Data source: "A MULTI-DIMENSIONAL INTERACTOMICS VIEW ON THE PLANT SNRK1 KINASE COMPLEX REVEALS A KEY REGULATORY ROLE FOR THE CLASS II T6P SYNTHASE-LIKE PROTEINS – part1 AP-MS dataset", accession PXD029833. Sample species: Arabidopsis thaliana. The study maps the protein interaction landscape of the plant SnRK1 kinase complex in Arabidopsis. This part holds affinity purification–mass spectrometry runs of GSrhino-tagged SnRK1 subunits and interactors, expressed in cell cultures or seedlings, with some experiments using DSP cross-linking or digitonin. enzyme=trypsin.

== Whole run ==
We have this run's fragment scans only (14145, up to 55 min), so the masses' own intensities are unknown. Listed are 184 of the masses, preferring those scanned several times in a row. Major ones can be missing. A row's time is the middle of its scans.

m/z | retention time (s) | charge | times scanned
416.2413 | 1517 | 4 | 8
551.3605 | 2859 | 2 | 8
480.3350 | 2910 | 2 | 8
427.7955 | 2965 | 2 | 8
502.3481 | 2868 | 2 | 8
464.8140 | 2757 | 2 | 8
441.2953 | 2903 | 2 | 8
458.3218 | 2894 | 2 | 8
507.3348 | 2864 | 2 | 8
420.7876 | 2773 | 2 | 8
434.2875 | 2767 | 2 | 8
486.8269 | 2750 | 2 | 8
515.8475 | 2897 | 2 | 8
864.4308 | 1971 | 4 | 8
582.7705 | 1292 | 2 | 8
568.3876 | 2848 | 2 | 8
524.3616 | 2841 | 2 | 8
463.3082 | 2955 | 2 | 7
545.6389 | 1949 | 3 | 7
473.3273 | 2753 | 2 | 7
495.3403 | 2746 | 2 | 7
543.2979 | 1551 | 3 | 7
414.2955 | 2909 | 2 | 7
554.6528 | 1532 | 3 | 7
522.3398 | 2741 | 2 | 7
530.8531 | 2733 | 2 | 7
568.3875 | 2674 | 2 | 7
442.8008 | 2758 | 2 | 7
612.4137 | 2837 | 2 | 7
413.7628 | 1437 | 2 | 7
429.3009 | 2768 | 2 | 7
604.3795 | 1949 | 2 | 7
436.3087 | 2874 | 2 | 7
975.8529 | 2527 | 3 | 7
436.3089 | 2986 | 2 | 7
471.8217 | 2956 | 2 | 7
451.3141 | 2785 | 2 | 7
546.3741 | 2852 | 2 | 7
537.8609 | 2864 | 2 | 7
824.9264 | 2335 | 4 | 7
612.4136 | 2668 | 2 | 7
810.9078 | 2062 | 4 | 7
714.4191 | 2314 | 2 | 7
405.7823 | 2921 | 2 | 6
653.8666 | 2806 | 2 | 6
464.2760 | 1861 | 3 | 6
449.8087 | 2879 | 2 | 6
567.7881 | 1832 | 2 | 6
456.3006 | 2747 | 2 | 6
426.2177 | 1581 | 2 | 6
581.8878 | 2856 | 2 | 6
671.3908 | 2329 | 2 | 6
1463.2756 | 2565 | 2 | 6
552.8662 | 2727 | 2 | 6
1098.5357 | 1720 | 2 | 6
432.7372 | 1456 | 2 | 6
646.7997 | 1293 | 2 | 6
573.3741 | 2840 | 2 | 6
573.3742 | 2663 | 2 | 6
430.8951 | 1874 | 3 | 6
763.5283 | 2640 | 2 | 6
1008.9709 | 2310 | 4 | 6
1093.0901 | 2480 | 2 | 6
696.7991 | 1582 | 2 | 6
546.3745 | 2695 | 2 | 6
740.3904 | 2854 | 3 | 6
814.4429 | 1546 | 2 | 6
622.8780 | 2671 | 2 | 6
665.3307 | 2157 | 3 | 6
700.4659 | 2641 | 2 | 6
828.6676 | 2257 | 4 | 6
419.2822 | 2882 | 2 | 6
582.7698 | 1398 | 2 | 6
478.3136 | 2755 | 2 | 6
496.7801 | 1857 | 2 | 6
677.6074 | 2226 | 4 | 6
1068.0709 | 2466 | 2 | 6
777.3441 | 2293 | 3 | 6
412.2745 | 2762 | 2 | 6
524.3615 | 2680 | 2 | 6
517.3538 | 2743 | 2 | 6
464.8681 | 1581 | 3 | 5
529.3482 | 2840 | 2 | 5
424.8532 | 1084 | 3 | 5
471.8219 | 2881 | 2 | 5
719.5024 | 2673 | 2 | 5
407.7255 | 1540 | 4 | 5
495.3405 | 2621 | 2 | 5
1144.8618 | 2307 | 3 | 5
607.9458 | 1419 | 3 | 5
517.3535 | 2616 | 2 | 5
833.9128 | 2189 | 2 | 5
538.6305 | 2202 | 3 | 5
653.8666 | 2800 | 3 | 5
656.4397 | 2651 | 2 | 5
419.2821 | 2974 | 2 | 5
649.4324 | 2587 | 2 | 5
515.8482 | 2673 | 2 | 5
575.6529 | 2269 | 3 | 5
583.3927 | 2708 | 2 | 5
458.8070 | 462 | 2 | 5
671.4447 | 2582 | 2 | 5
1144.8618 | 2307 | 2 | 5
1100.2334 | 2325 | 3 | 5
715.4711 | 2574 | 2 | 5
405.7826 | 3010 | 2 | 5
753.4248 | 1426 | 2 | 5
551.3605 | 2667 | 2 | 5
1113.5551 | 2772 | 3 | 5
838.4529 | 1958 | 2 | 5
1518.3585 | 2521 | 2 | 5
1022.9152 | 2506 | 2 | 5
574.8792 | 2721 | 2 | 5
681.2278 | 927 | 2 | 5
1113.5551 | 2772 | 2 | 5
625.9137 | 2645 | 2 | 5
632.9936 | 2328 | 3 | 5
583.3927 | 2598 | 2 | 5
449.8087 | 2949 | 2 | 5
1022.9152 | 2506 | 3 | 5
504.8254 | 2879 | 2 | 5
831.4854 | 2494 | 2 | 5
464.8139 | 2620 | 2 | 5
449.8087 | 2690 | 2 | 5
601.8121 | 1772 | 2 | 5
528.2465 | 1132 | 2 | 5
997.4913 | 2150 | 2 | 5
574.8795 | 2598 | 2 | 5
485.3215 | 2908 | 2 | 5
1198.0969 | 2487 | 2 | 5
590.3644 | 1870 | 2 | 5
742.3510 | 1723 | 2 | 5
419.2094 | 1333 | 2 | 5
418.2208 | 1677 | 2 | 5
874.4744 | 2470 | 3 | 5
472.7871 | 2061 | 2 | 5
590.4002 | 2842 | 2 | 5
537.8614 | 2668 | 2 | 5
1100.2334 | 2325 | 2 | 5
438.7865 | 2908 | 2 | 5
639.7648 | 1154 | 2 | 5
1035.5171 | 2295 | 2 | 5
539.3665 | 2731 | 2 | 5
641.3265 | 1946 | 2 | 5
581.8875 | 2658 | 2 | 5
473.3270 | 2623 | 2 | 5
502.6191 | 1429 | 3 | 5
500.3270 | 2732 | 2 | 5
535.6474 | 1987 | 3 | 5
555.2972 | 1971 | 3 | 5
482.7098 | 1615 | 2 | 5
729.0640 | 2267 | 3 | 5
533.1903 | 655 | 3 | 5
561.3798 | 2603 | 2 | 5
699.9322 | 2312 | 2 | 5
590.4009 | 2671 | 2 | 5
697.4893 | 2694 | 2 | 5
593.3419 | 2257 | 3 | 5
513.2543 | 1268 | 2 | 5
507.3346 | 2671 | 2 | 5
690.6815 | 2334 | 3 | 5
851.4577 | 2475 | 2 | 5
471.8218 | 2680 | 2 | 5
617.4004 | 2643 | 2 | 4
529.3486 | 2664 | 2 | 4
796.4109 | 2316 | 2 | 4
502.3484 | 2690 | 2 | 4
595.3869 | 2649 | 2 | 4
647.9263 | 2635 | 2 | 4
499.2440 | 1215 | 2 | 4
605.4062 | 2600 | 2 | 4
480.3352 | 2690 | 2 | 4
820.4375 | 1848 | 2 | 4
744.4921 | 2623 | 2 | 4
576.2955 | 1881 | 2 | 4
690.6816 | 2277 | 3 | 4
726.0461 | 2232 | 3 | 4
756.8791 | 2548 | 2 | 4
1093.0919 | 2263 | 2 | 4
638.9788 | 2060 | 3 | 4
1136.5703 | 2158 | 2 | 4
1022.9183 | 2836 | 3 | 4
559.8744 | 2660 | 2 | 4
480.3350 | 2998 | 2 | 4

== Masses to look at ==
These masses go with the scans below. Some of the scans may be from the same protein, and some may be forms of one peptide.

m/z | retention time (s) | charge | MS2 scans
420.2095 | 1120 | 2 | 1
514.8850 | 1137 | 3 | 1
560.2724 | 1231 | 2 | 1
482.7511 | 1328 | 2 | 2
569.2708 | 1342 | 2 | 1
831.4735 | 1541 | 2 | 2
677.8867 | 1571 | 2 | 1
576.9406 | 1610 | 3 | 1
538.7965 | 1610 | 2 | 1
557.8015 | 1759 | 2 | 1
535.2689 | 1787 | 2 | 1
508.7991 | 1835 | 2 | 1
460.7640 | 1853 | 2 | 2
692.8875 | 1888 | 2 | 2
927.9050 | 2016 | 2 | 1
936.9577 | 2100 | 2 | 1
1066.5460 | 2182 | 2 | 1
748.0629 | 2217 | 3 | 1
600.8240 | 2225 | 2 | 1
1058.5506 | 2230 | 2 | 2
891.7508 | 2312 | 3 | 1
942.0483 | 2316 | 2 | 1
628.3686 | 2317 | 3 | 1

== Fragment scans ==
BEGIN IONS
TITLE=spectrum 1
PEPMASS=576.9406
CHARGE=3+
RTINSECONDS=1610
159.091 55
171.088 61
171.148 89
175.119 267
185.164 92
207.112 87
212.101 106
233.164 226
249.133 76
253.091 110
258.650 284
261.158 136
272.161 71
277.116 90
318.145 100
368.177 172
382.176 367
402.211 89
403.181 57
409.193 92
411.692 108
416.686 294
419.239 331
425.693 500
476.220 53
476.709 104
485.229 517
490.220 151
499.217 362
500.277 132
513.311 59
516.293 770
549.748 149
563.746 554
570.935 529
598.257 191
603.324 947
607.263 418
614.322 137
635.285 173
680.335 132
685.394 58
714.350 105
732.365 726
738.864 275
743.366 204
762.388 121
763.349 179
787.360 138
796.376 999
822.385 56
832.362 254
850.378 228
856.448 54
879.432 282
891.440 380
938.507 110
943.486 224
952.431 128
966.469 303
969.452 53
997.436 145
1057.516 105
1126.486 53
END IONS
Peaks accounted for: 175.119 is y1 +R, 419.239 is y3 +PF, 516.293 is y4 +P, 258.650 is y4++, 603.324 is y5 +S, 732.365 is y6 +E, 879.432 is y7 +F, 966.469 is y8 +S, 738.864 is y12++, 796.376 is y13++ +D, 253.091 is b2 +HD, 409.193 is b3 +R, 635.285 is b5 +PE, 318.145 is b5++, 763.349 is b6 +Q, 382.176 is b6++, 850.378 is b7 +S, 425.693 is b7++, 1126.486 is b9 +FE, 563.746 is b9++, 607.263 is b10++ +S, 402.211 is y3-NH3, 714.350 is y6-H2O, 832.362 is b7-H2O, 416.686 is b7-H2O++, 490.220 is b8-H2O++, 598.257 is b10-H2O++, 822.385 is a7, 570.935 is precursor-H2O+++, 277.116 is internal-FE
Match: HDRPEQSFESPPFR
Certainty: very high
Competing matches: none in contention

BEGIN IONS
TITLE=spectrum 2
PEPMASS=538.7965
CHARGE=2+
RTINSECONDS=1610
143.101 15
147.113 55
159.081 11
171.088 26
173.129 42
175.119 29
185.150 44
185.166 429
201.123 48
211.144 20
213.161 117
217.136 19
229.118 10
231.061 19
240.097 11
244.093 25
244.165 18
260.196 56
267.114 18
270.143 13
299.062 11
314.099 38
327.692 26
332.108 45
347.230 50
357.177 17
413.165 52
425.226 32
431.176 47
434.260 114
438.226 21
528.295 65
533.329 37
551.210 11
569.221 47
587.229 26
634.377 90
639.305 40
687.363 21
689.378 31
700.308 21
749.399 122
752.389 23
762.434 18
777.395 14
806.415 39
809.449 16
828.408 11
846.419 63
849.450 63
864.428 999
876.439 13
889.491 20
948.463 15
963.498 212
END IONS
Peaks accounted for: 147.113 is y1 +K, 260.196 is y2 +I, 347.230 is y3 +S, 434.260 is y4 +S, 533.329 is y5 +V, 634.377 is y6 +T, 749.399 is y7 +D, 864.428 is y8 +D, 963.498 is y9 +V, 213.161 is b2 +LV, 846.419 is y8-H2O, 185.166 is a2, 173.129 is internal-TV-CO, 201.123 is internal-TV, 231.061 is internal-DD, 314.099 is internal-DDT-H2O, 332.108 is internal-DDT, 431.176 is internal-VDDT
Match: LVDDTVSSIK
Certainty: very high
Competing matches: none in contention

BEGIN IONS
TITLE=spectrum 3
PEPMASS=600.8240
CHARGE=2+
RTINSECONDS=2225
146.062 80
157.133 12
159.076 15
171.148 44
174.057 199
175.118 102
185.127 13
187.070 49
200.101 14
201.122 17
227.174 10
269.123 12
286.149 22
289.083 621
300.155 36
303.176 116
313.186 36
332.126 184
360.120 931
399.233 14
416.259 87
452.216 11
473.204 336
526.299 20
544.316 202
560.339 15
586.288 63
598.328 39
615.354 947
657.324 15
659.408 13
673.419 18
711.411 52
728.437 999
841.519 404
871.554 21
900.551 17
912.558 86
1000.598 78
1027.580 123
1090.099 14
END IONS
Peaks accounted for: 175.118 is y1 +R, 303.176 is y2 +Q, 416.259 is y3 +L, 544.316 is y4 +Q, 615.354 is y5 +A, 728.437 is y6 +I, 841.519 is y7 +L, 912.558 is y8 +A, 1027.580 is y9 +D, 174.057 is b1 +[+42.0106]-M, 289.083 is b2 +D, 360.120 is b3 +A, 473.204 is b4 +L, 586.288 is b5 +I, 657.324 is b6 +A, 286.149 is y2-NH3, 399.233 is y3-NH3, 598.328 is y5-NH3, 711.411 is y6-NH3, 146.062 is a1, 332.126 is a3, 157.133 is internal-AL-CO, 159.076 is internal-DA-CO, 185.127 is internal-AL, 187.070 is internal-DA, 200.101 is internal-AQ, 227.174 is internal-LI, 300.155 is internal-DAL, 313.186 is internal-IAQ
Match: [+42.0106]-MDALIAQLQR
Certainty: low
Competing matches: [+42.0106]-MDALIAQIQR - low
The I/L forms fit the peaks equally well.

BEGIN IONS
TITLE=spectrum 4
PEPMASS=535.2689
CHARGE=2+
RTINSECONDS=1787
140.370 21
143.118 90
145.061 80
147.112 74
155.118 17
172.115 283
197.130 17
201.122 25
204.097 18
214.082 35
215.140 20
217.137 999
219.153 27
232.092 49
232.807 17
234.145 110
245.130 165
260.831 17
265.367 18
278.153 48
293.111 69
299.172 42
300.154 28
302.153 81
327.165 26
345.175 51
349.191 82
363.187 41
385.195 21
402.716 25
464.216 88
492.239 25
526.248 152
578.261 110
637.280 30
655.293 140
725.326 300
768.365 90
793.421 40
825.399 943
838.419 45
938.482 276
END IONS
Peaks accounted for: 147.112 is y1 +K, 234.145 is y2 +S, 363.187 is y3 +E, 526.248 is y4 +Y, 655.293 is y5 +E, 768.365 is y6 +L, 825.399 is y7 +G, 938.482 is y8 +L, 245.130 is b2 +ML, 302.153 is b3 +G, 345.175 is y3-H2O, 637.280 is y5-H2O, 217.137 is a2, 293.111 is internal-EY, 300.154 is internal-GLE
Match: MLGLEYESK
Certainty: high
Competing matches: none in contention

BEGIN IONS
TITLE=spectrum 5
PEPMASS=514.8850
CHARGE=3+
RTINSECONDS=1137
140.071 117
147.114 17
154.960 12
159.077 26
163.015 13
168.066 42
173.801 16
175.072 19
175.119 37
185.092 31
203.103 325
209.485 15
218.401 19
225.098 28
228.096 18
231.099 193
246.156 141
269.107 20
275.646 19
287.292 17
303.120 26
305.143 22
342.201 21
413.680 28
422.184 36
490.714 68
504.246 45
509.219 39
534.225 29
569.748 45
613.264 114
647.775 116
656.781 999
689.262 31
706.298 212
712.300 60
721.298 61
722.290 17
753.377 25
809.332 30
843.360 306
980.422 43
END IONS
Peaks accounted for: 175.119 is y1 +R, 246.156 is y2 +A, 504.246 is y4 +EE, 706.298 is y6 +SD, 843.360 is y7 +H, 422.184 is y7++, 980.422 is y8 +H, 490.714 is y8++, 534.225 is y9++ +S, 569.748 is y10++ +A, 613.264 is y11++ +S, 656.781 is y12++ +S, 721.298 is y13++ +E, 231.099 is b2 +TE, 647.775 is y12-H2O++, 712.300 is y13-H2O++, 203.103 is a2, 159.077 is internal-SA, 175.072 is internal-SS, 225.098 is internal-SH
Match: TESSASHHSDEEAR
Certainty: very high
Competing matches: none in contention

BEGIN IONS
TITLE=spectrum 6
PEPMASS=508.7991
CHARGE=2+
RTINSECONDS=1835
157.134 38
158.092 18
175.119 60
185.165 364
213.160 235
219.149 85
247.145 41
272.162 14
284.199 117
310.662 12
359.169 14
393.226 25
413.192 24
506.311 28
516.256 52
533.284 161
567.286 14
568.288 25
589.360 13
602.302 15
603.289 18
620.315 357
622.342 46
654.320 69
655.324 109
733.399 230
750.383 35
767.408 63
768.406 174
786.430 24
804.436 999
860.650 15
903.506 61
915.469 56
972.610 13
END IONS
Peaks accounted for: 175.119 is y1 +R, 533.284 is y4 +PNF, 620.315 is y5 +S, 310.662 is y5++, 733.399 is y6 +L, 804.436 is y7 +A, 903.506 is y8 +V, 213.160 is b2 +LV, 284.199 is b3 +A, 158.092 is y1-NH3, 516.256 is y4-NH3, 602.302 is y5-H2O, 603.289 is y5-NH3, 786.430 is y7-H2O, 185.165 is a2, 272.162 is internal-ALS, 359.169 is internal-PNF
Match: LVALSPNFR
Certainty: very high
Competing matches: none in contention
Another precursor seems to contribute: FHAGPPYEDIAFR, charge 3, m/z 507.25; its peaks: 393.226 is y3, 413.192 is b4, 506.311 is y4, 750.383 is y6

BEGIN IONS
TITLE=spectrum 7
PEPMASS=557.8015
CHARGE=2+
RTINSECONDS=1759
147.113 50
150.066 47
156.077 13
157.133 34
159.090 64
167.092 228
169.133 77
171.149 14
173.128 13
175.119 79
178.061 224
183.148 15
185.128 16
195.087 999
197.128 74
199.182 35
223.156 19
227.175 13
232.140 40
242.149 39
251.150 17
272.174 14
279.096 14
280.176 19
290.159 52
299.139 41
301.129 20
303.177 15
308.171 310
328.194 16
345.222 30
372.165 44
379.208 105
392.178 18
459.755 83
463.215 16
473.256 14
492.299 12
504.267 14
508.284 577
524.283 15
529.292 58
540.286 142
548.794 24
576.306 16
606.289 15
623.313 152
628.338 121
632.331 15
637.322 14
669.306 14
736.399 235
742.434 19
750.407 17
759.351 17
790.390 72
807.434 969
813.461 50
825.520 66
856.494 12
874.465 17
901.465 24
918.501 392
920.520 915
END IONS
Peaks accounted for: 175.119 is y1 +R, 232.140 is y2 +G, 345.222 is y3 +L, 508.284 is y4 +Y, 623.313 is y5 +D, 736.399 is y6 +L, 807.434 is y7 +A, 920.520 is y8 +I, 529.292 is y9++ +H, 195.087 is b2 +GH, 308.171 is b3 +I, 379.208 is b4 +A, 328.194 is y3-NH3, 606.289 is y5-NH3, 290.159 is b3-H2O, 167.092 is a2, 280.176 is a3, 548.794 is precursor-H2O++, 157.133 is internal-IA-CO, 185.128 is internal-IA, 223.156 is internal-HI-CO, 251.150 is internal-HI, 279.096 is internal-DY, 392.178 is internal-LDY, 463.215 is internal-ALDY
Match: GHIALDYLGR
Certainty: very high
Competing matches: none in contention

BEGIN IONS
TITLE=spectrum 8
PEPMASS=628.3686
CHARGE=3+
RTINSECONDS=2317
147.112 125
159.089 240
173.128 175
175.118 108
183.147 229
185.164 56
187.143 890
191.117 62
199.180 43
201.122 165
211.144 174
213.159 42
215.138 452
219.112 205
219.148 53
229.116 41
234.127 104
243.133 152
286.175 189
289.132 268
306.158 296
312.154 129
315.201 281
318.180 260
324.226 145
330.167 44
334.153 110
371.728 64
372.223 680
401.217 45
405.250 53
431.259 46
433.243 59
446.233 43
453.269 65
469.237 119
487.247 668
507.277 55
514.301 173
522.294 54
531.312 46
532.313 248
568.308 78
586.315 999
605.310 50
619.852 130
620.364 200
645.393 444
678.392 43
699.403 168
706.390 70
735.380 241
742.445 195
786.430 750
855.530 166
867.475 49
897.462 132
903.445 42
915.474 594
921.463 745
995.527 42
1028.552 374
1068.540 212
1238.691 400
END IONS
Peaks accounted for: 147.112 is y1 +K, 315.201 is y3 +PA, 372.223 is y4 +G, 487.247 is y5 +N[+0.9840], 586.315 is y6 +V, 699.403 is y7 +L, 786.430 is y8 +S, 915.474 is y9 +E, 1028.552 is y10 +L, 1238.691 is y12 +PI, 619.852 is y12++, 215.138 is b2 +TL, 286.175 is b3 +A, 433.243 is b4 +F, 532.313 is b5 +V, 645.393 is b6 +L, 742.445 is b7 +P, 855.530 is b8 +I, 201.122 is y2-NH3, 897.462 is y9-H2O, 514.301 is b5-H2O, 187.143 is a2, 405.250 is a4, 183.147 is internal-LP-CO, 185.164 is internal-VL-CO, 191.117 is internal-AF-CO, 211.144 is internal-LP, 213.159 is internal-VL, 219.112 is internal-AF, 243.133 is internal-LE, 312.154 is internal-LES-H2O, 318.180 is internal-AFV, 324.226 is internal-LPI, 330.167 is internal-LES, 453.269 is internal-PILE
Match: TLAFVLPILESLVN[+0.9840]GPAK
Certainty: very high
Competing matches: none in contention

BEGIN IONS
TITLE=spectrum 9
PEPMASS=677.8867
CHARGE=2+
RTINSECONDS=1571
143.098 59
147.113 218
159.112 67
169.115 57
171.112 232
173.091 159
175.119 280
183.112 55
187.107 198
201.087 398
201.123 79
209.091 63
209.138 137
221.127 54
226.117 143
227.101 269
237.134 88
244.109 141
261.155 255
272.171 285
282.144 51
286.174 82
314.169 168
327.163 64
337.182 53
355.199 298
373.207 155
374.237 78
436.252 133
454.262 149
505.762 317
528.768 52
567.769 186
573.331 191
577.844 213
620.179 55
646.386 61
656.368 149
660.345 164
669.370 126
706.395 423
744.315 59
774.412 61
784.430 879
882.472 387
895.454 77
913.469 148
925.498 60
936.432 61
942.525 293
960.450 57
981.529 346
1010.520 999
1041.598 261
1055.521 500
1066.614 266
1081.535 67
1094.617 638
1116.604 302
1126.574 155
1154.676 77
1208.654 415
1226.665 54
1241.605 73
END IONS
Peaks accounted for: 147.113 is y1 +K, 261.155 is y2 +N, 374.237 is y3 +L, 942.525 is y8, 1041.598 is y9 +V, 1154.676 is y10 +I, 577.844 is y10++, 201.087 is b2 +AE, 314.169 is b3 +I, 656.368 is b6 +VSR, 882.472 is b8 +PE, 981.529 is b9 +V, 1094.617 is b10 +L, 1208.654 is b11 +N, 925.498 is y8-NH3, 173.091 is a2, 286.174 is a3, 1066.614 is a10, 669.370 is precursor-NH3++
Match: AEIVSRPEVLNK
Certainty: very high
Competing matches: none in contention

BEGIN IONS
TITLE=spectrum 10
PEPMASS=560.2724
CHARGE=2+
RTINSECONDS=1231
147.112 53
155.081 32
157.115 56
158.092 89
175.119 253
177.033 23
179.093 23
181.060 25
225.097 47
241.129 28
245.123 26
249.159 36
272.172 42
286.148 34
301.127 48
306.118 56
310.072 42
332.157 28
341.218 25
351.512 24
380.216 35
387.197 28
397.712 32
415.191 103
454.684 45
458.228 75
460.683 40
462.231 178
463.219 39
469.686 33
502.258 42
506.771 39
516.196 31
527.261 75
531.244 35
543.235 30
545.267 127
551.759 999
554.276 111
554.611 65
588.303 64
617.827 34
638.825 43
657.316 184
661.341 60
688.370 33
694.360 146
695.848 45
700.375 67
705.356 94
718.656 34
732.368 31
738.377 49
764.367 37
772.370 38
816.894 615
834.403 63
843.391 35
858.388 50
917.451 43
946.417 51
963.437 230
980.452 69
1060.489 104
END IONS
Peaks accounted for: 175.119 is y1 +R, 463.219 is y4 +NSS, 705.356 is y6 +LE, 834.403 is y7 +E, 963.437 is y8 +E, 286.148 is b2 +RE, 415.191 is b3 +E, 657.316 is b5 +LE, 858.388 is b7 +NS, 158.092 is y1-NH3, 245.123 is y2-NH3, 332.157 is y3-NH3, 946.417 is y8-NH3, 387.197 is a3, 551.759 is precursor-NH3++
Match: REELENSSR
Certainty: very high
Competing matches: none in contention

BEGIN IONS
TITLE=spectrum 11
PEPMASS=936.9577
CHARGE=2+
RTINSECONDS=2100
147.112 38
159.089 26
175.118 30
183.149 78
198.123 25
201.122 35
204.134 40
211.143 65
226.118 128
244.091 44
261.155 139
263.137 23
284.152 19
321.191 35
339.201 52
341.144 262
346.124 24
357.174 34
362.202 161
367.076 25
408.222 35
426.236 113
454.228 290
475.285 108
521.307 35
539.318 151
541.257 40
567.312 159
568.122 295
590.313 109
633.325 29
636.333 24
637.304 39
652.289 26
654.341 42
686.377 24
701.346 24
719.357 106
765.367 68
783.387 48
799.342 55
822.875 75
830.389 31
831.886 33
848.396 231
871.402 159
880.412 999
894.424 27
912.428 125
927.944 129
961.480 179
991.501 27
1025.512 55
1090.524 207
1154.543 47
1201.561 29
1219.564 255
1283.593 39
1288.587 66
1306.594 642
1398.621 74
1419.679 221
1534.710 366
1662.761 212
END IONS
Peaks accounted for: 147.112 is y1 +K, 204.134 is y2 +G, 261.155 is y3 +G, 362.202 is y4 +T, 475.285 is y5 +L, 590.313 is y6 +D, 719.357 is y7 +E, 848.396 is y8 +E, 961.480 is y9 +I, 1090.524 is y10 +E, 1219.564 is y11 +E, 1306.594 is y12 +S, 1419.679 is y13 +L, 1534.710 is y14 +D, 1662.761 is y15 +Q, 831.886 is y15++, 880.412 is y16++ +P, 211.143 is b2 +LP, 339.201 is b3 +Q, 454.228 is b4 +D, 567.312 is b5 +L, 654.341 is b6 +S, 783.387 is b7 +E, 912.428 is b8 +E, 1025.512 is b9 +I, 1154.543 is b10 +E, 1283.593 is b11 +E, 1398.621 is b12 +D, 701.346 is y7-H2O, 830.389 is y8-H2O, 1201.561 is y11-H2O, 1288.587 is y12-H2O, 822.875 is y15-H2O++, 871.402 is y16-H2O++, 321.191 is b3-H2O, 636.333 is b6-H2O, 894.424 is b8-H2O, 183.149 is a2, 426.236 is a4, 539.318 is a5, 927.944 is precursor-H2O++, 198.123 is internal-PQ-CO, 201.122 is internal-LS, 226.118 is internal-PQ, 244.091 is internal-QD, 341.144 is internal-PQD, 346.124 is internal-SEE, 357.174 is internal-QDL, 541.257 is internal-PQDLS
Match: LPQDLSEEIEEDLTGGK
Certainty: moderate
Competing matches: none in contention

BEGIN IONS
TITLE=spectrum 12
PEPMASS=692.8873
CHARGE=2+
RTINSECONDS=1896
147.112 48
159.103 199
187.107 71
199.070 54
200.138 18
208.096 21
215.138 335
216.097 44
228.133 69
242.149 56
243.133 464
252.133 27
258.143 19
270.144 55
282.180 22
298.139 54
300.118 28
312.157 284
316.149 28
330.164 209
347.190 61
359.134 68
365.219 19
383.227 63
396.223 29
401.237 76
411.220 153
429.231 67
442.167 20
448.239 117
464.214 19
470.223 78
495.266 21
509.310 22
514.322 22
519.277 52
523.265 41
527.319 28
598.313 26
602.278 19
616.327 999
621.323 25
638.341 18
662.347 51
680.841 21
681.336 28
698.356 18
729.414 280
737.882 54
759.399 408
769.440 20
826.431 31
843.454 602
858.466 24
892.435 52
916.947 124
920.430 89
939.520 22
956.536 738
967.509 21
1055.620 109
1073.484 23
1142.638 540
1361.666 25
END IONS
Peaks accounted for: 147.112 is y1 +K, 347.190 is y3 +AE, 448.239 is y4 +T, 519.277 is y5 +A, 616.327 is y6 +P, 729.414 is y7 +L, 843.454 is y8 +N, 956.536 is y9 +L, 1142.638 is y11 +SV, 243.133 is b2 +LE, 330.164 is b3 +S, 429.231 is b4 +V, 769.440 is b7 +LNL, 258.143 is y2-H2O, 598.313 is y6-H2O, 826.431 is y8-NH3, 312.157 is b3-H2O, 411.220 is b4-H2O, 215.138 is a2, 401.237 is a4, 187.107 is internal-SV, 200.138 is internal-LN-CO, 228.133 is internal-LN, 252.133 is internal-PAT-H2O, 270.144 is internal-PAT, 282.180 is internal-LPA, 298.139 is internal-ESV-H2O, 316.149 is internal-ESV, 383.227 is internal-LPAT, 396.223 is internal-NLPA, 470.223 is internal-PATAE
Match: LESVLNLPATAEK
Certainty: very high
Competing matches: none in contention

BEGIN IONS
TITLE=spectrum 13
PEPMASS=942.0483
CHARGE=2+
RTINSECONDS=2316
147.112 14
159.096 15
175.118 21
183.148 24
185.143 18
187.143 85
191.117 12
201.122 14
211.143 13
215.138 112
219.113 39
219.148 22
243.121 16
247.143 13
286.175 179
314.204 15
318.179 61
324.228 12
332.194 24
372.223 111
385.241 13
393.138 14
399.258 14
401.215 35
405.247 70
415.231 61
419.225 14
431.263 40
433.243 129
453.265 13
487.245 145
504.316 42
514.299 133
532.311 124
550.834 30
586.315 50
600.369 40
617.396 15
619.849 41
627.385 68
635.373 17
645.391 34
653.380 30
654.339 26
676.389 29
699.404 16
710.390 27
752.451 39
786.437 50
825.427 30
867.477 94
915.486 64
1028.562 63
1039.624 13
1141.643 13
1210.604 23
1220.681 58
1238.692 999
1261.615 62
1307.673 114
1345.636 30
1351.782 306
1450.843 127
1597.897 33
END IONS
Same neutral mass as scan 8, at another charge and at about the same time. Shared peaks include scan 8's y5, y6, y7, y8, y9, y10, y12 and y12++.
Peaks accounted for: 147.112 is y1 +K, 372.223 is y4 +GPA, 487.245 is y5 +N[+0.9840], 586.315 is y6 +V, 699.404 is y7 +L, 786.437 is y8 +S, 915.486 is y9 +E, 1028.562 is y10 +L, 1141.643 is y11 +I, 1238.692 is y12 +P, 619.849 is y12++, 1351.782 is y13 +L, 676.389 is y13++, 1450.843 is y14 +V, 1597.897 is y15 +F, 215.138 is b2 +TL, 286.175 is b3 +A, 433.243 is b4 +F, 532.311 is b5 +V, 645.391 is b6 +L, 201.122 is y2-NH3, 1220.681 is y12-H2O, 415.231 is b4-H2O, 514.299 is b5-H2O, 627.385 is b6-H2O, 187.143 is a2, 405.247 is a4, 504.316 is a5, 617.396 is a6, 183.148 is internal-LP-CO, 191.117 is internal-AF-CO, 211.143 is internal-LP, 219.113 is internal-AF, 219.148 is internal-FV-CO, 247.143 is internal-FV, 318.179 is internal-AFV, 324.228 is internal-LPI, 332.194 is internal-LAF, 431.263 is internal-LAFV, 653.380 is internal-PILESL
Match: TLAFVLPILESLVN[+0.9840]GPAK
Certainty: very high
Competing matches: none in contention

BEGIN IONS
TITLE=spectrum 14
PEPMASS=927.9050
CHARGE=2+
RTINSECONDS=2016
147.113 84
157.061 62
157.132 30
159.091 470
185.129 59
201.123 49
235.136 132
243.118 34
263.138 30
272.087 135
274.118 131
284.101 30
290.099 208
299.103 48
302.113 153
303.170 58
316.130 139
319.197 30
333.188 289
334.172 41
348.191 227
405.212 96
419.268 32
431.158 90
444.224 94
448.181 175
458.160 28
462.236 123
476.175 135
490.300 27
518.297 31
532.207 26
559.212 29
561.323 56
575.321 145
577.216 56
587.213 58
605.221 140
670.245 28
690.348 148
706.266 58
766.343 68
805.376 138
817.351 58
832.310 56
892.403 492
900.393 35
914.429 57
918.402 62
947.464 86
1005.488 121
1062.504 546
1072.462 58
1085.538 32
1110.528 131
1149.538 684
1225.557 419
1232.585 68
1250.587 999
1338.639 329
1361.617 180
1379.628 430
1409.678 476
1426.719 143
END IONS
Peaks accounted for: 147.113 is y1 +K, 333.188 is y2 +W, 462.236 is y3 +E, 575.321 is y4 +L, 690.348 is y5 +D, 805.376 is y6 +D, 892.403 is y7 +S, 1005.488 is y8 +L, 1062.504 is y9 +G, 1149.538 is y10 +S, 1250.587 is y11 +T, 1379.628 is y12 +E, 290.099 is b3 +SSD, 476.175 is b4 +W, 605.221 is b5 +E, 706.266 is b6 +T, 444.224 is y3-H2O, 1232.585 is y11-H2O, 1361.617 is y12-H2O, 157.061 is b2-H2O, 272.087 is b3-H2O, 458.160 is b4-H2O, 587.213 is b5-H2O, 832.310 is b8-H2O, 448.181 is a4, 201.123 is internal-LS, 274.118 is internal-DW-CO, 302.113 is internal-DW, 316.130 is internal-WE, 431.158 is internal-DWE, 532.207 is internal-DWET, 159.091 is Imm-W
Match: SSDWETSGLSDDLEWK
Certainty: very high
Competing matches: none in contention
Another precursor seems to contribute: LAYVALDYEQELETAK, charge 2, m/z 928.47; its peaks: 185.129 is b2, 319.197 is y3, 348.191 is b3, 518.297 is b5, 561.323 is y5, 947.464 is y8, 1110.528 is y9, 1225.557 is y10, 1338.639 is y11, 1409.678 is y12

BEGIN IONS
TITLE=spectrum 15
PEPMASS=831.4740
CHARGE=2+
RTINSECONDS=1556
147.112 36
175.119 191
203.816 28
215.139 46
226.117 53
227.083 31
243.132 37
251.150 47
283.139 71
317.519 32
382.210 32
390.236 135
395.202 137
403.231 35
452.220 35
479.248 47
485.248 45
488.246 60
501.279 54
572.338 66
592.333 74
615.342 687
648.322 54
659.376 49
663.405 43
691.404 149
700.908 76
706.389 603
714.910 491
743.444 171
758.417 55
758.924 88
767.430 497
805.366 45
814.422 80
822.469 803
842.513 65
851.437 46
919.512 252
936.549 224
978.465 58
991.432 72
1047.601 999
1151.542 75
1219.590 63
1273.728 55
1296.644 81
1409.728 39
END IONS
Peaks accounted for: 147.112 is y1 +K, 390.236 is y4 +GVS, 615.342 is y6 +PQ, 743.444 is y7 +K, 842.513 is y8 +V, 479.248 is b4, 592.333 is b5 +I, 691.404 is b6 +V, 919.512 is b8 +EV, 1047.601 is b9 +K, 714.910 is b13++, 758.417 is b14++ +S, 706.389 is b13-NH3++, 663.405 is a6, 822.469 is precursor-H2O++, 226.117 is internal-PQ, 251.150 is internal-HI, 283.139 is internal-PQG, 382.210 is internal-PQGV, 758.924 is b14++ 13C
Match: RGQHIVEVKPQGVSK
Certainty: high
Competing matches: none in contention

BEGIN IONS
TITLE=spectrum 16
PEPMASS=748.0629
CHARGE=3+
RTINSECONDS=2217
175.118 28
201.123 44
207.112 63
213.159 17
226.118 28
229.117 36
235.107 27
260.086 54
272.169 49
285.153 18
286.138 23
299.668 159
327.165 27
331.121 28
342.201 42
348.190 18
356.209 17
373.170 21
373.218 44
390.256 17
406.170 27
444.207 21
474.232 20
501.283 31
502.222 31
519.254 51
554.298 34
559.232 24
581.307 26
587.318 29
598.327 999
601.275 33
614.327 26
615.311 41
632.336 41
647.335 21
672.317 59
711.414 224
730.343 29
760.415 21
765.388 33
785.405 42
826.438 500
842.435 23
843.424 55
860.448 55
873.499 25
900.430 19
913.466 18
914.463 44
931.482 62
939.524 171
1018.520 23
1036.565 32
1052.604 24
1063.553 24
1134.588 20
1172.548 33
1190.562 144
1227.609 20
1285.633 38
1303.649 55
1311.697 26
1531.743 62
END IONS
Peaks accounted for: 175.118 is y1 +R, 272.169 is y2 +P, 373.218 is y3 +T, 598.327 is y5 +PQ, 299.668 is y5++, 711.414 is y6 +I, 356.209 is y6++, 826.438 is y7 +D, 939.524 is y8 +L, 1052.604 is y9 +L, 235.107 is b2 +SF, 406.170 is b4 +GN, 519.254 is b5 +L, 632.336 is b6 +L, 860.448 is b8 +DL, 931.482 is b9 +A, 1018.520 is b10 +S, 1190.562 is b12 +GD, 1303.649 is b13 +L, 1531.743 is b15 +LD, 581.307 is y5-NH3, 647.335 is y12-H2O++, 502.222 is b5-NH3, 614.327 is b6-H2O, 615.311 is b6-NH3, 730.343 is b7-NH3, 842.435 is b8-H2O, 843.424 is b8-NH3, 913.466 is b9-H2O, 914.463 is b9-NH3, 1172.548 is b12-H2O, 1285.633 is b13-H2O, 207.112 is a2, 201.123 is internal-LD-CO, 226.118 is internal-PQ, 229.117 is internal-LD, 260.086 is internal-SGD, 285.153 is internal-GNL, 286.138 is internal-GDL, 327.165 is internal-PQT, 331.121 is internal-ASGD, 342.201 is internal-LLD, 373.170 is internal-SGDL
Match: SFGNLLDLASGDLLDIPQTPR
Certainty: very high
Competing matches: none in contention

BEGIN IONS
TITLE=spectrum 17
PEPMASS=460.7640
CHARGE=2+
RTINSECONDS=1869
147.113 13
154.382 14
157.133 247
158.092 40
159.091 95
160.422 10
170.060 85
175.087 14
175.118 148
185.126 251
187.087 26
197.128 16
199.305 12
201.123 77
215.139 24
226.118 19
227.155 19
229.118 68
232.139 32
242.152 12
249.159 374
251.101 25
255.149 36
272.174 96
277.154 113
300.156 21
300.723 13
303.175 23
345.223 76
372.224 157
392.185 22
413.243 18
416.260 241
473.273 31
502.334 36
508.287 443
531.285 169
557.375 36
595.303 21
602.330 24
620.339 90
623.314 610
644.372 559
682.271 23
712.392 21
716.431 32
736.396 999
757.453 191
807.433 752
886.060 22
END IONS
Compared with scan 7, this peptide measures about 194.08 Da lighter. Shared peaks include that scan's y1, y2, y3, y4, y5, y6 and y7. Shifted by that mass: scan 7's b4 to 185.126 (b2 here).
Peaks accounted for: 175.118 is y1 +R, 232.139 is y2 +G, 345.223 is y3 +L, 508.287 is y4 +Y, 623.314 is y5 +D, 736.396 is y6 +L, 807.433 is y7 +A, 185.126 is b2 +IA, 413.243 is b4 +LD, 158.092 is y1-NH3, 157.133 is a2, 201.123 is internal-LD-CO, 229.118 is internal-LD, 249.159 is internal-YL-CO, 277.154 is internal-YL, 300.156 is internal-ALD
Match: IALDYLGR
Certainty: very high
Competing matches: none in contention

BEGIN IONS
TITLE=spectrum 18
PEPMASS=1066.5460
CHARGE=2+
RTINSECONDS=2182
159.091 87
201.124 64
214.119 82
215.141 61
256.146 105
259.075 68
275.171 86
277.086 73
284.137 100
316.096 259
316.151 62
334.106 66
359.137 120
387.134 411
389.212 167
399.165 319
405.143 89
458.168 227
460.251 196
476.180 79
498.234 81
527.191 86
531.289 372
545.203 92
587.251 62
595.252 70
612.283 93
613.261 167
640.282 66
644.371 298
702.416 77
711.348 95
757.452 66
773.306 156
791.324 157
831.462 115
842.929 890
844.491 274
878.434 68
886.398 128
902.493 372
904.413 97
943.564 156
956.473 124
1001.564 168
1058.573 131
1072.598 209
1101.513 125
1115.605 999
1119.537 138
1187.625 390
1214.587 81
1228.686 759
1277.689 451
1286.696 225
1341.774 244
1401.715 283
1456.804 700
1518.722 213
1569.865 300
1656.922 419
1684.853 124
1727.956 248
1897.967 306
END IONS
Peaks accounted for: 275.171 is y3 +AGK, 389.212 is y4 +N, 460.251 is y5 +A, 531.289 is y6 +A, 644.371 is y7 +I, 757.452 is y8 +I, 844.491 is y9 +S, 943.564 is y10 +V, 1058.573 is y11 +D, 1115.605 is y12 +G, 1228.686 is y13 +L, 1341.774 is y14 +I, 1456.804 is y15 +D, 1569.865 is y16 +L, 1656.922 is y17 +S, 1727.956 is y18 +A, 277.086 is b2 +EM[+15.9949], 334.106 is b3 +G, 405.143 is b4 +A, 476.180 is b5 +A, 791.324 is b8 +SLD, 904.413 is b9 +I, 259.075 is b2-H2O, 316.096 is b3-H2O, 387.134 is b4-H2O, 458.168 is b5-H2O, 545.203 is b6-H2O, 773.306 is b8-H2O, 886.398 is b9-H2O, 201.124 is internal-SL, 316.151 is internal-SLD
Match: EM[+15.9949]GAASLDILGDVSIIAANAGK
Certainty: very high
Competing matches: none in contention

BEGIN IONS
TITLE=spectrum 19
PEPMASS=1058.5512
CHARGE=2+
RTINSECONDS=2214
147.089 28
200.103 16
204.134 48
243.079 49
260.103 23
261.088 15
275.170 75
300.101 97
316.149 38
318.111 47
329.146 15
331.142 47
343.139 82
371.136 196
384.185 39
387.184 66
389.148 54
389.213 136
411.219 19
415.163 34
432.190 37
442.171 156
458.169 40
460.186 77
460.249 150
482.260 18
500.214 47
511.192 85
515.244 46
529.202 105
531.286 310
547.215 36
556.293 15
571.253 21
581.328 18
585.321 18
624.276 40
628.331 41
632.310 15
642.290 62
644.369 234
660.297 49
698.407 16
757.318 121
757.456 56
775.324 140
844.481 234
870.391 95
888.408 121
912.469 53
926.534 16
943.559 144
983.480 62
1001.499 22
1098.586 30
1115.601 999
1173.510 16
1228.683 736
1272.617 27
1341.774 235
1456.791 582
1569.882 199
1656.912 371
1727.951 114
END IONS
Compared with scan 18, the neutral mass is about 15.99 Da lighter. The peaks in common include scan 18's y10, y12, y13, y14, y15, y16, y17 and y18. Moved by the same mass: that scan's b3 to 318.111, b4 to 389.148, b5 to 460.186, b8 to 775.324, b9 to 888.408.
Peaks accounted for: 204.134 is y2 +GK, 275.170 is y3 +A, 389.213 is y4 +N, 460.249 is y5 +A, 531.286 is y6 +A, 644.369 is y7 +I, 757.456 is y8 +I, 844.481 is y9 +S, 943.559 is y10 +V, 1115.601 is y12 +GD, 1228.683 is y13 +L, 1341.774 is y14 +I, 1456.791 is y15 +D, 1569.882 is y16 +L, 1656.912 is y17 +S, 1727.951 is y18 +A, 261.088 is b2 +EM, 318.111 is b3 +G, 389.148 is b4 +A, 460.186 is b5 +A, 547.215 is b6 +S, 660.297 is b7 +L, 775.324 is b8 +D, 888.408 is b9 +I, 1001.499 is b10 +L, 1272.617 is b13 +GDV, 926.534 is y10-NH3, 1098.586 is y12-NH3, 243.079 is b2-H2O, 300.101 is b3-H2O, 371.136 is b4-H2O, 442.171 is b5-H2O, 529.202 is b6-H2O, 642.290 is b7-H2O, 757.318 is b8-H2O, 870.391 is b9-H2O, 983.480 is b10-H2O, 432.190 is a5, 200.103 is internal-GAA, 260.103 is internal-MGA, 316.149 is internal-SLD, 331.142 is internal-MGAA, 387.184 is internal-ASLD
Match: EMGAASLDILGDVSIIAANAGK
Certainty: very high
Competing matches: none in contention

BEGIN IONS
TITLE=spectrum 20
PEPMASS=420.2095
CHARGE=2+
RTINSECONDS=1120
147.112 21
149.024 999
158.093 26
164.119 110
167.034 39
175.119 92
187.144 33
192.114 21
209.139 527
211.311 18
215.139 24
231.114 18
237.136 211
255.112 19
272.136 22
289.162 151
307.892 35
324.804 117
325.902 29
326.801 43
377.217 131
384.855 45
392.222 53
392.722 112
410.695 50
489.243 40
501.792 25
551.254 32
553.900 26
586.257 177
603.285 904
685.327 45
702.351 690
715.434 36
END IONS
Peaks accounted for: 175.119 is y1 +R, 289.162 is y2 +N, 489.243 is y4 +AE, 603.285 is y5 +N, 702.351 is y6 +V, 237.136 is b2 +HV, 551.254 is b5 +NAE, 158.093 is y1-NH3, 272.136 is y2-NH3, 586.257 is y5-NH3, 685.327 is y6-NH3, 209.139 is a2
Match: HVNAENR
Certainty: very high
Competing matches: none in contention

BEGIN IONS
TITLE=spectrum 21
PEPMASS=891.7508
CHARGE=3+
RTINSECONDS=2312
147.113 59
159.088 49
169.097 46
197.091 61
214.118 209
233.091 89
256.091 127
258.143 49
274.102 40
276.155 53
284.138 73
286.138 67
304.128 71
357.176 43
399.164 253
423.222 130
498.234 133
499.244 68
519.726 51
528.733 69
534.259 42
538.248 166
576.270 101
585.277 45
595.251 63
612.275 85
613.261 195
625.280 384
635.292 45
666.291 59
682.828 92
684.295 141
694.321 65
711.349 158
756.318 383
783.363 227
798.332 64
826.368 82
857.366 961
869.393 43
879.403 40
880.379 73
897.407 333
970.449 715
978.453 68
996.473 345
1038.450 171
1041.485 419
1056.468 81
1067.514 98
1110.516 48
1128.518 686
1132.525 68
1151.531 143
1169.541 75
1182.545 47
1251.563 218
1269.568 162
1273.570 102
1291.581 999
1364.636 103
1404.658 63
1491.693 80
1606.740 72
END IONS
Peaks accounted for: 147.113 is y1 +K, 276.155 is y2 +E, 423.222 is y3 +F, 538.248 is y4 +D, 625.280 is y5 +S, 756.318 is y6 +M, 857.366 is y7 +T, 970.449 is y8 +I, 1041.485 is y9 +A, 1128.518 is y10 +S, 1291.581 is y11 +Y, 1404.658 is y12 +L, 1491.693 is y13 +S, 214.118 is b2 +VN, 612.275 is b5 +PWD, 711.349 is b6 +V, 826.368 is b7 +D, 897.407 is b8 +A, 996.473 is b9 +V, 1067.514 is b10 +A, 1182.545 is b11 +D, 1269.568 is b12 +S, 258.143 is y2-H2O, 1110.516 is y10-H2O, 1273.570 is y11-H2O, 197.091 is b2-NH3, 595.251 is b5-NH3, 694.321 is b6-NH3, 879.403 is b8-H2O, 880.379 is b8-NH3, 1251.563 is b12-H2O, 1364.636 is b13-H2O, 256.091 is internal-ADS-H2O, 274.102 is internal-ADS, 284.138 is internal-PW, 286.138 is internal-VDA, 357.176 is internal-DAVA, 399.164 is internal-PWD, 498.234 is internal-PWDV, 613.261 is internal-PWDVD, 684.295 is internal-PWDVDA, 159.088 is Imm-W
Match: VNPWDVDAVADSLYSAITMSDFEK
Certainty: low
Competing matches: VNPWDVDAVADSIYSAITMSDFEK - low
The I/L forms fit the peaks equally well.

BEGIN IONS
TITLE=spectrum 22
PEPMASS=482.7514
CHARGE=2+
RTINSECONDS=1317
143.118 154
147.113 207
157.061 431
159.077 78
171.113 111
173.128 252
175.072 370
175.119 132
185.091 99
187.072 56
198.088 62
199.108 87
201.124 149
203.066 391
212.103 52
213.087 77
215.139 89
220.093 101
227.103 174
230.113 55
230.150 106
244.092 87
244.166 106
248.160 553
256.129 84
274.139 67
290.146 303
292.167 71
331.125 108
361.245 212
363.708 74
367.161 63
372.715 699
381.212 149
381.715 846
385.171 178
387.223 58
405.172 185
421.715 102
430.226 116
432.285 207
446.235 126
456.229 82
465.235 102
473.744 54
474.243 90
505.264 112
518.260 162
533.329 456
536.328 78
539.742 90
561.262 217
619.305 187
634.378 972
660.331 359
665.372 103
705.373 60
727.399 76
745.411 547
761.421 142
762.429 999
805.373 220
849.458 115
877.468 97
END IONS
Peaks accounted for: 147.113 is y1 +K, 248.160 is y2 +T, 361.245 is y3 +I, 432.285 is y4 +A, 533.329 is y5 +T, 634.378 is y6 +T, 762.429 is y7 +Q, 877.468 is y8 +D, 203.066 is b2 +SD, 331.125 is b3 +Q, 230.150 is y2-H2O, 745.411 is y7-NH3, 372.715 is y7-H2O++, 430.226 is y8-H2O++, 175.072 is a2, 473.744 is precursor-H2O++, 212.103 is internal-QT-H2O, 215.139 is internal-IT, 230.113 is internal-QT, 244.092 is internal-DQ, 256.129 is internal-TTA-H2O, 274.139 is internal-TTA, 387.223 is internal-TTAI
Match: SDQTTAITK
Certainty: very high
Competing matches: none in contention

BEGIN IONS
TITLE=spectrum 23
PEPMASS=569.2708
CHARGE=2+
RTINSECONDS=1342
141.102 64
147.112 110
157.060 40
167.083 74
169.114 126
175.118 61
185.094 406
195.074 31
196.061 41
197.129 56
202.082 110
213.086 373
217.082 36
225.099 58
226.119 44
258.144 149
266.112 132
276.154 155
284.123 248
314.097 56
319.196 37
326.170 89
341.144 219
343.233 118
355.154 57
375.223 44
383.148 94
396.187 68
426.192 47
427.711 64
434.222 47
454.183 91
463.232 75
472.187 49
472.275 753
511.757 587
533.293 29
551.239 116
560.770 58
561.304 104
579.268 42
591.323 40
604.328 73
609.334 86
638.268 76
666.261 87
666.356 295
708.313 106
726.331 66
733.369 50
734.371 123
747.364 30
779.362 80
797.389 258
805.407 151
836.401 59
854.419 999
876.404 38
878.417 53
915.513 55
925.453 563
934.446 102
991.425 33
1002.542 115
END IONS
Peaks accounted for: 147.112 is y1 +K, 276.154 is y2 +E, 375.223 is y3 +V, 472.275 is y4 +P, 609.334 is y5 +H, 666.356 is y6 +G, 797.389 is y7 +M, 854.419 is y8 +G, 427.711 is y8++, 925.453 is y9 +A, 463.232 is y9++, 511.757 is y10++ +P, 213.086 is b2 +DP, 284.123 is b3 +A, 341.144 is b4 +G, 472.187 is b5 +M, 666.261 is b7 +GH, 991.425 is b10 +PVE, 258.144 is y2-H2O, 591.323 is y5-H2O, 836.401 is y8-H2O, 195.074 is b2-H2O, 266.112 is b3-H2O, 185.094 is a2, 638.268 is a7, 197.129 is internal-PV, 226.119 is internal-PAG, 326.170 is internal-PVE, 383.148 is internal-GMGH, 551.239 is internal-PAGMGH
Match: DPAGMGHPVEK
Certainty: very high
Competing matches: none in contention

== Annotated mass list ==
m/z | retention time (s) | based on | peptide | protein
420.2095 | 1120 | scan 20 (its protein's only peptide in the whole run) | HVNAENR | At4g01000 (Q9SV28) (rests on one peptide)
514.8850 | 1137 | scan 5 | TESSASHHSDEEAR | CID7
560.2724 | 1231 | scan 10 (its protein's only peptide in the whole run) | REELENSSR | CRWN4 (rests on one peptide)
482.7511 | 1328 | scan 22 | SDQTTAITK | DUF7798 domain-containing protein (A0A178VMJ6)
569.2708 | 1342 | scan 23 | DPAGMGHPVEK | APS1 (or a close relative)
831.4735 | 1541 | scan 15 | RGQHIVEVKPQGVSK | TPS8 (or a close relative)
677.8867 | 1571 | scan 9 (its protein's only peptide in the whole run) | AEIVSRPEVLNK | CYP706A1 (rests on one peptide)
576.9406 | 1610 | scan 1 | HDRPEQSFESPPFR | Uncharacterized protein T25B15_20 (Q9FT57)
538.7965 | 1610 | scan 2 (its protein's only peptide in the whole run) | LVDDTVSSIK | Nucleolar protein (Q0WVM5) (rests on one peptide)
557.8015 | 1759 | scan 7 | GHIALDYLGR | TPS10
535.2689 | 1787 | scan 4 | MLGLEYESK | TPS10
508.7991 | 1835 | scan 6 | LVALSPNFR | TPS10
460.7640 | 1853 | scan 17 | IALDYLGR | TPS10
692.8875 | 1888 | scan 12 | LESVLNLPATAEK | TPS10
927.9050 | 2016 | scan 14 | SSDWETSGLSDDLEWK | TPS10
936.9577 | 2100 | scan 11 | LPQDLSEEIEEDLTGGK (uncertain) | -
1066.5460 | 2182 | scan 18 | EM[+15.9949]GAASLDILGDVSIIAANAGK | Uncharacterized protein T25B15_20 (Q9FT57)
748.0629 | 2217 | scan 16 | SFGNLLDLASGDLLDIPQTPR | TPS10
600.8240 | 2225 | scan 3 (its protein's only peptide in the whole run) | [+42.0106]-MDALIAQLQR (I or L uncertain) | AHP2 (rests on one peptide)
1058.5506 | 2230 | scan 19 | EMGAASLDILGDVSIIAANAGK | Uncharacterized protein T25B15_20 (Q9FT57)
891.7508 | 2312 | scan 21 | VNPWDVDAVADSLYSAITMSDFEK (I or L uncertain) | TPS10
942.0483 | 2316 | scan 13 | TLAFVLPILESLVN[+0.9840]GPAK | RH7
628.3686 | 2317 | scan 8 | TLAFVLPILESLVN[+0.9840]GPAK | RH7

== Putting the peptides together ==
- Scans 1, 18 and 19: 2 peptides of Uncharacterized protein T25B15_20 (T25B15_20, Q9FT57). These scans cover residues 19-32 and 964-985 of its 1677 residues.
- Scans 4, 6, 7, 12, 14, 16, 17 and 21: 8 peptides of Probable alpha,alpha-trehalose-phosphate synthase [UDP-forming] 10 (TPS10, O80738). These scans cover residues 5-25, 276-284, 286-295, 311-323, 494-517, 567-575 and 667-682 of its 861 residues.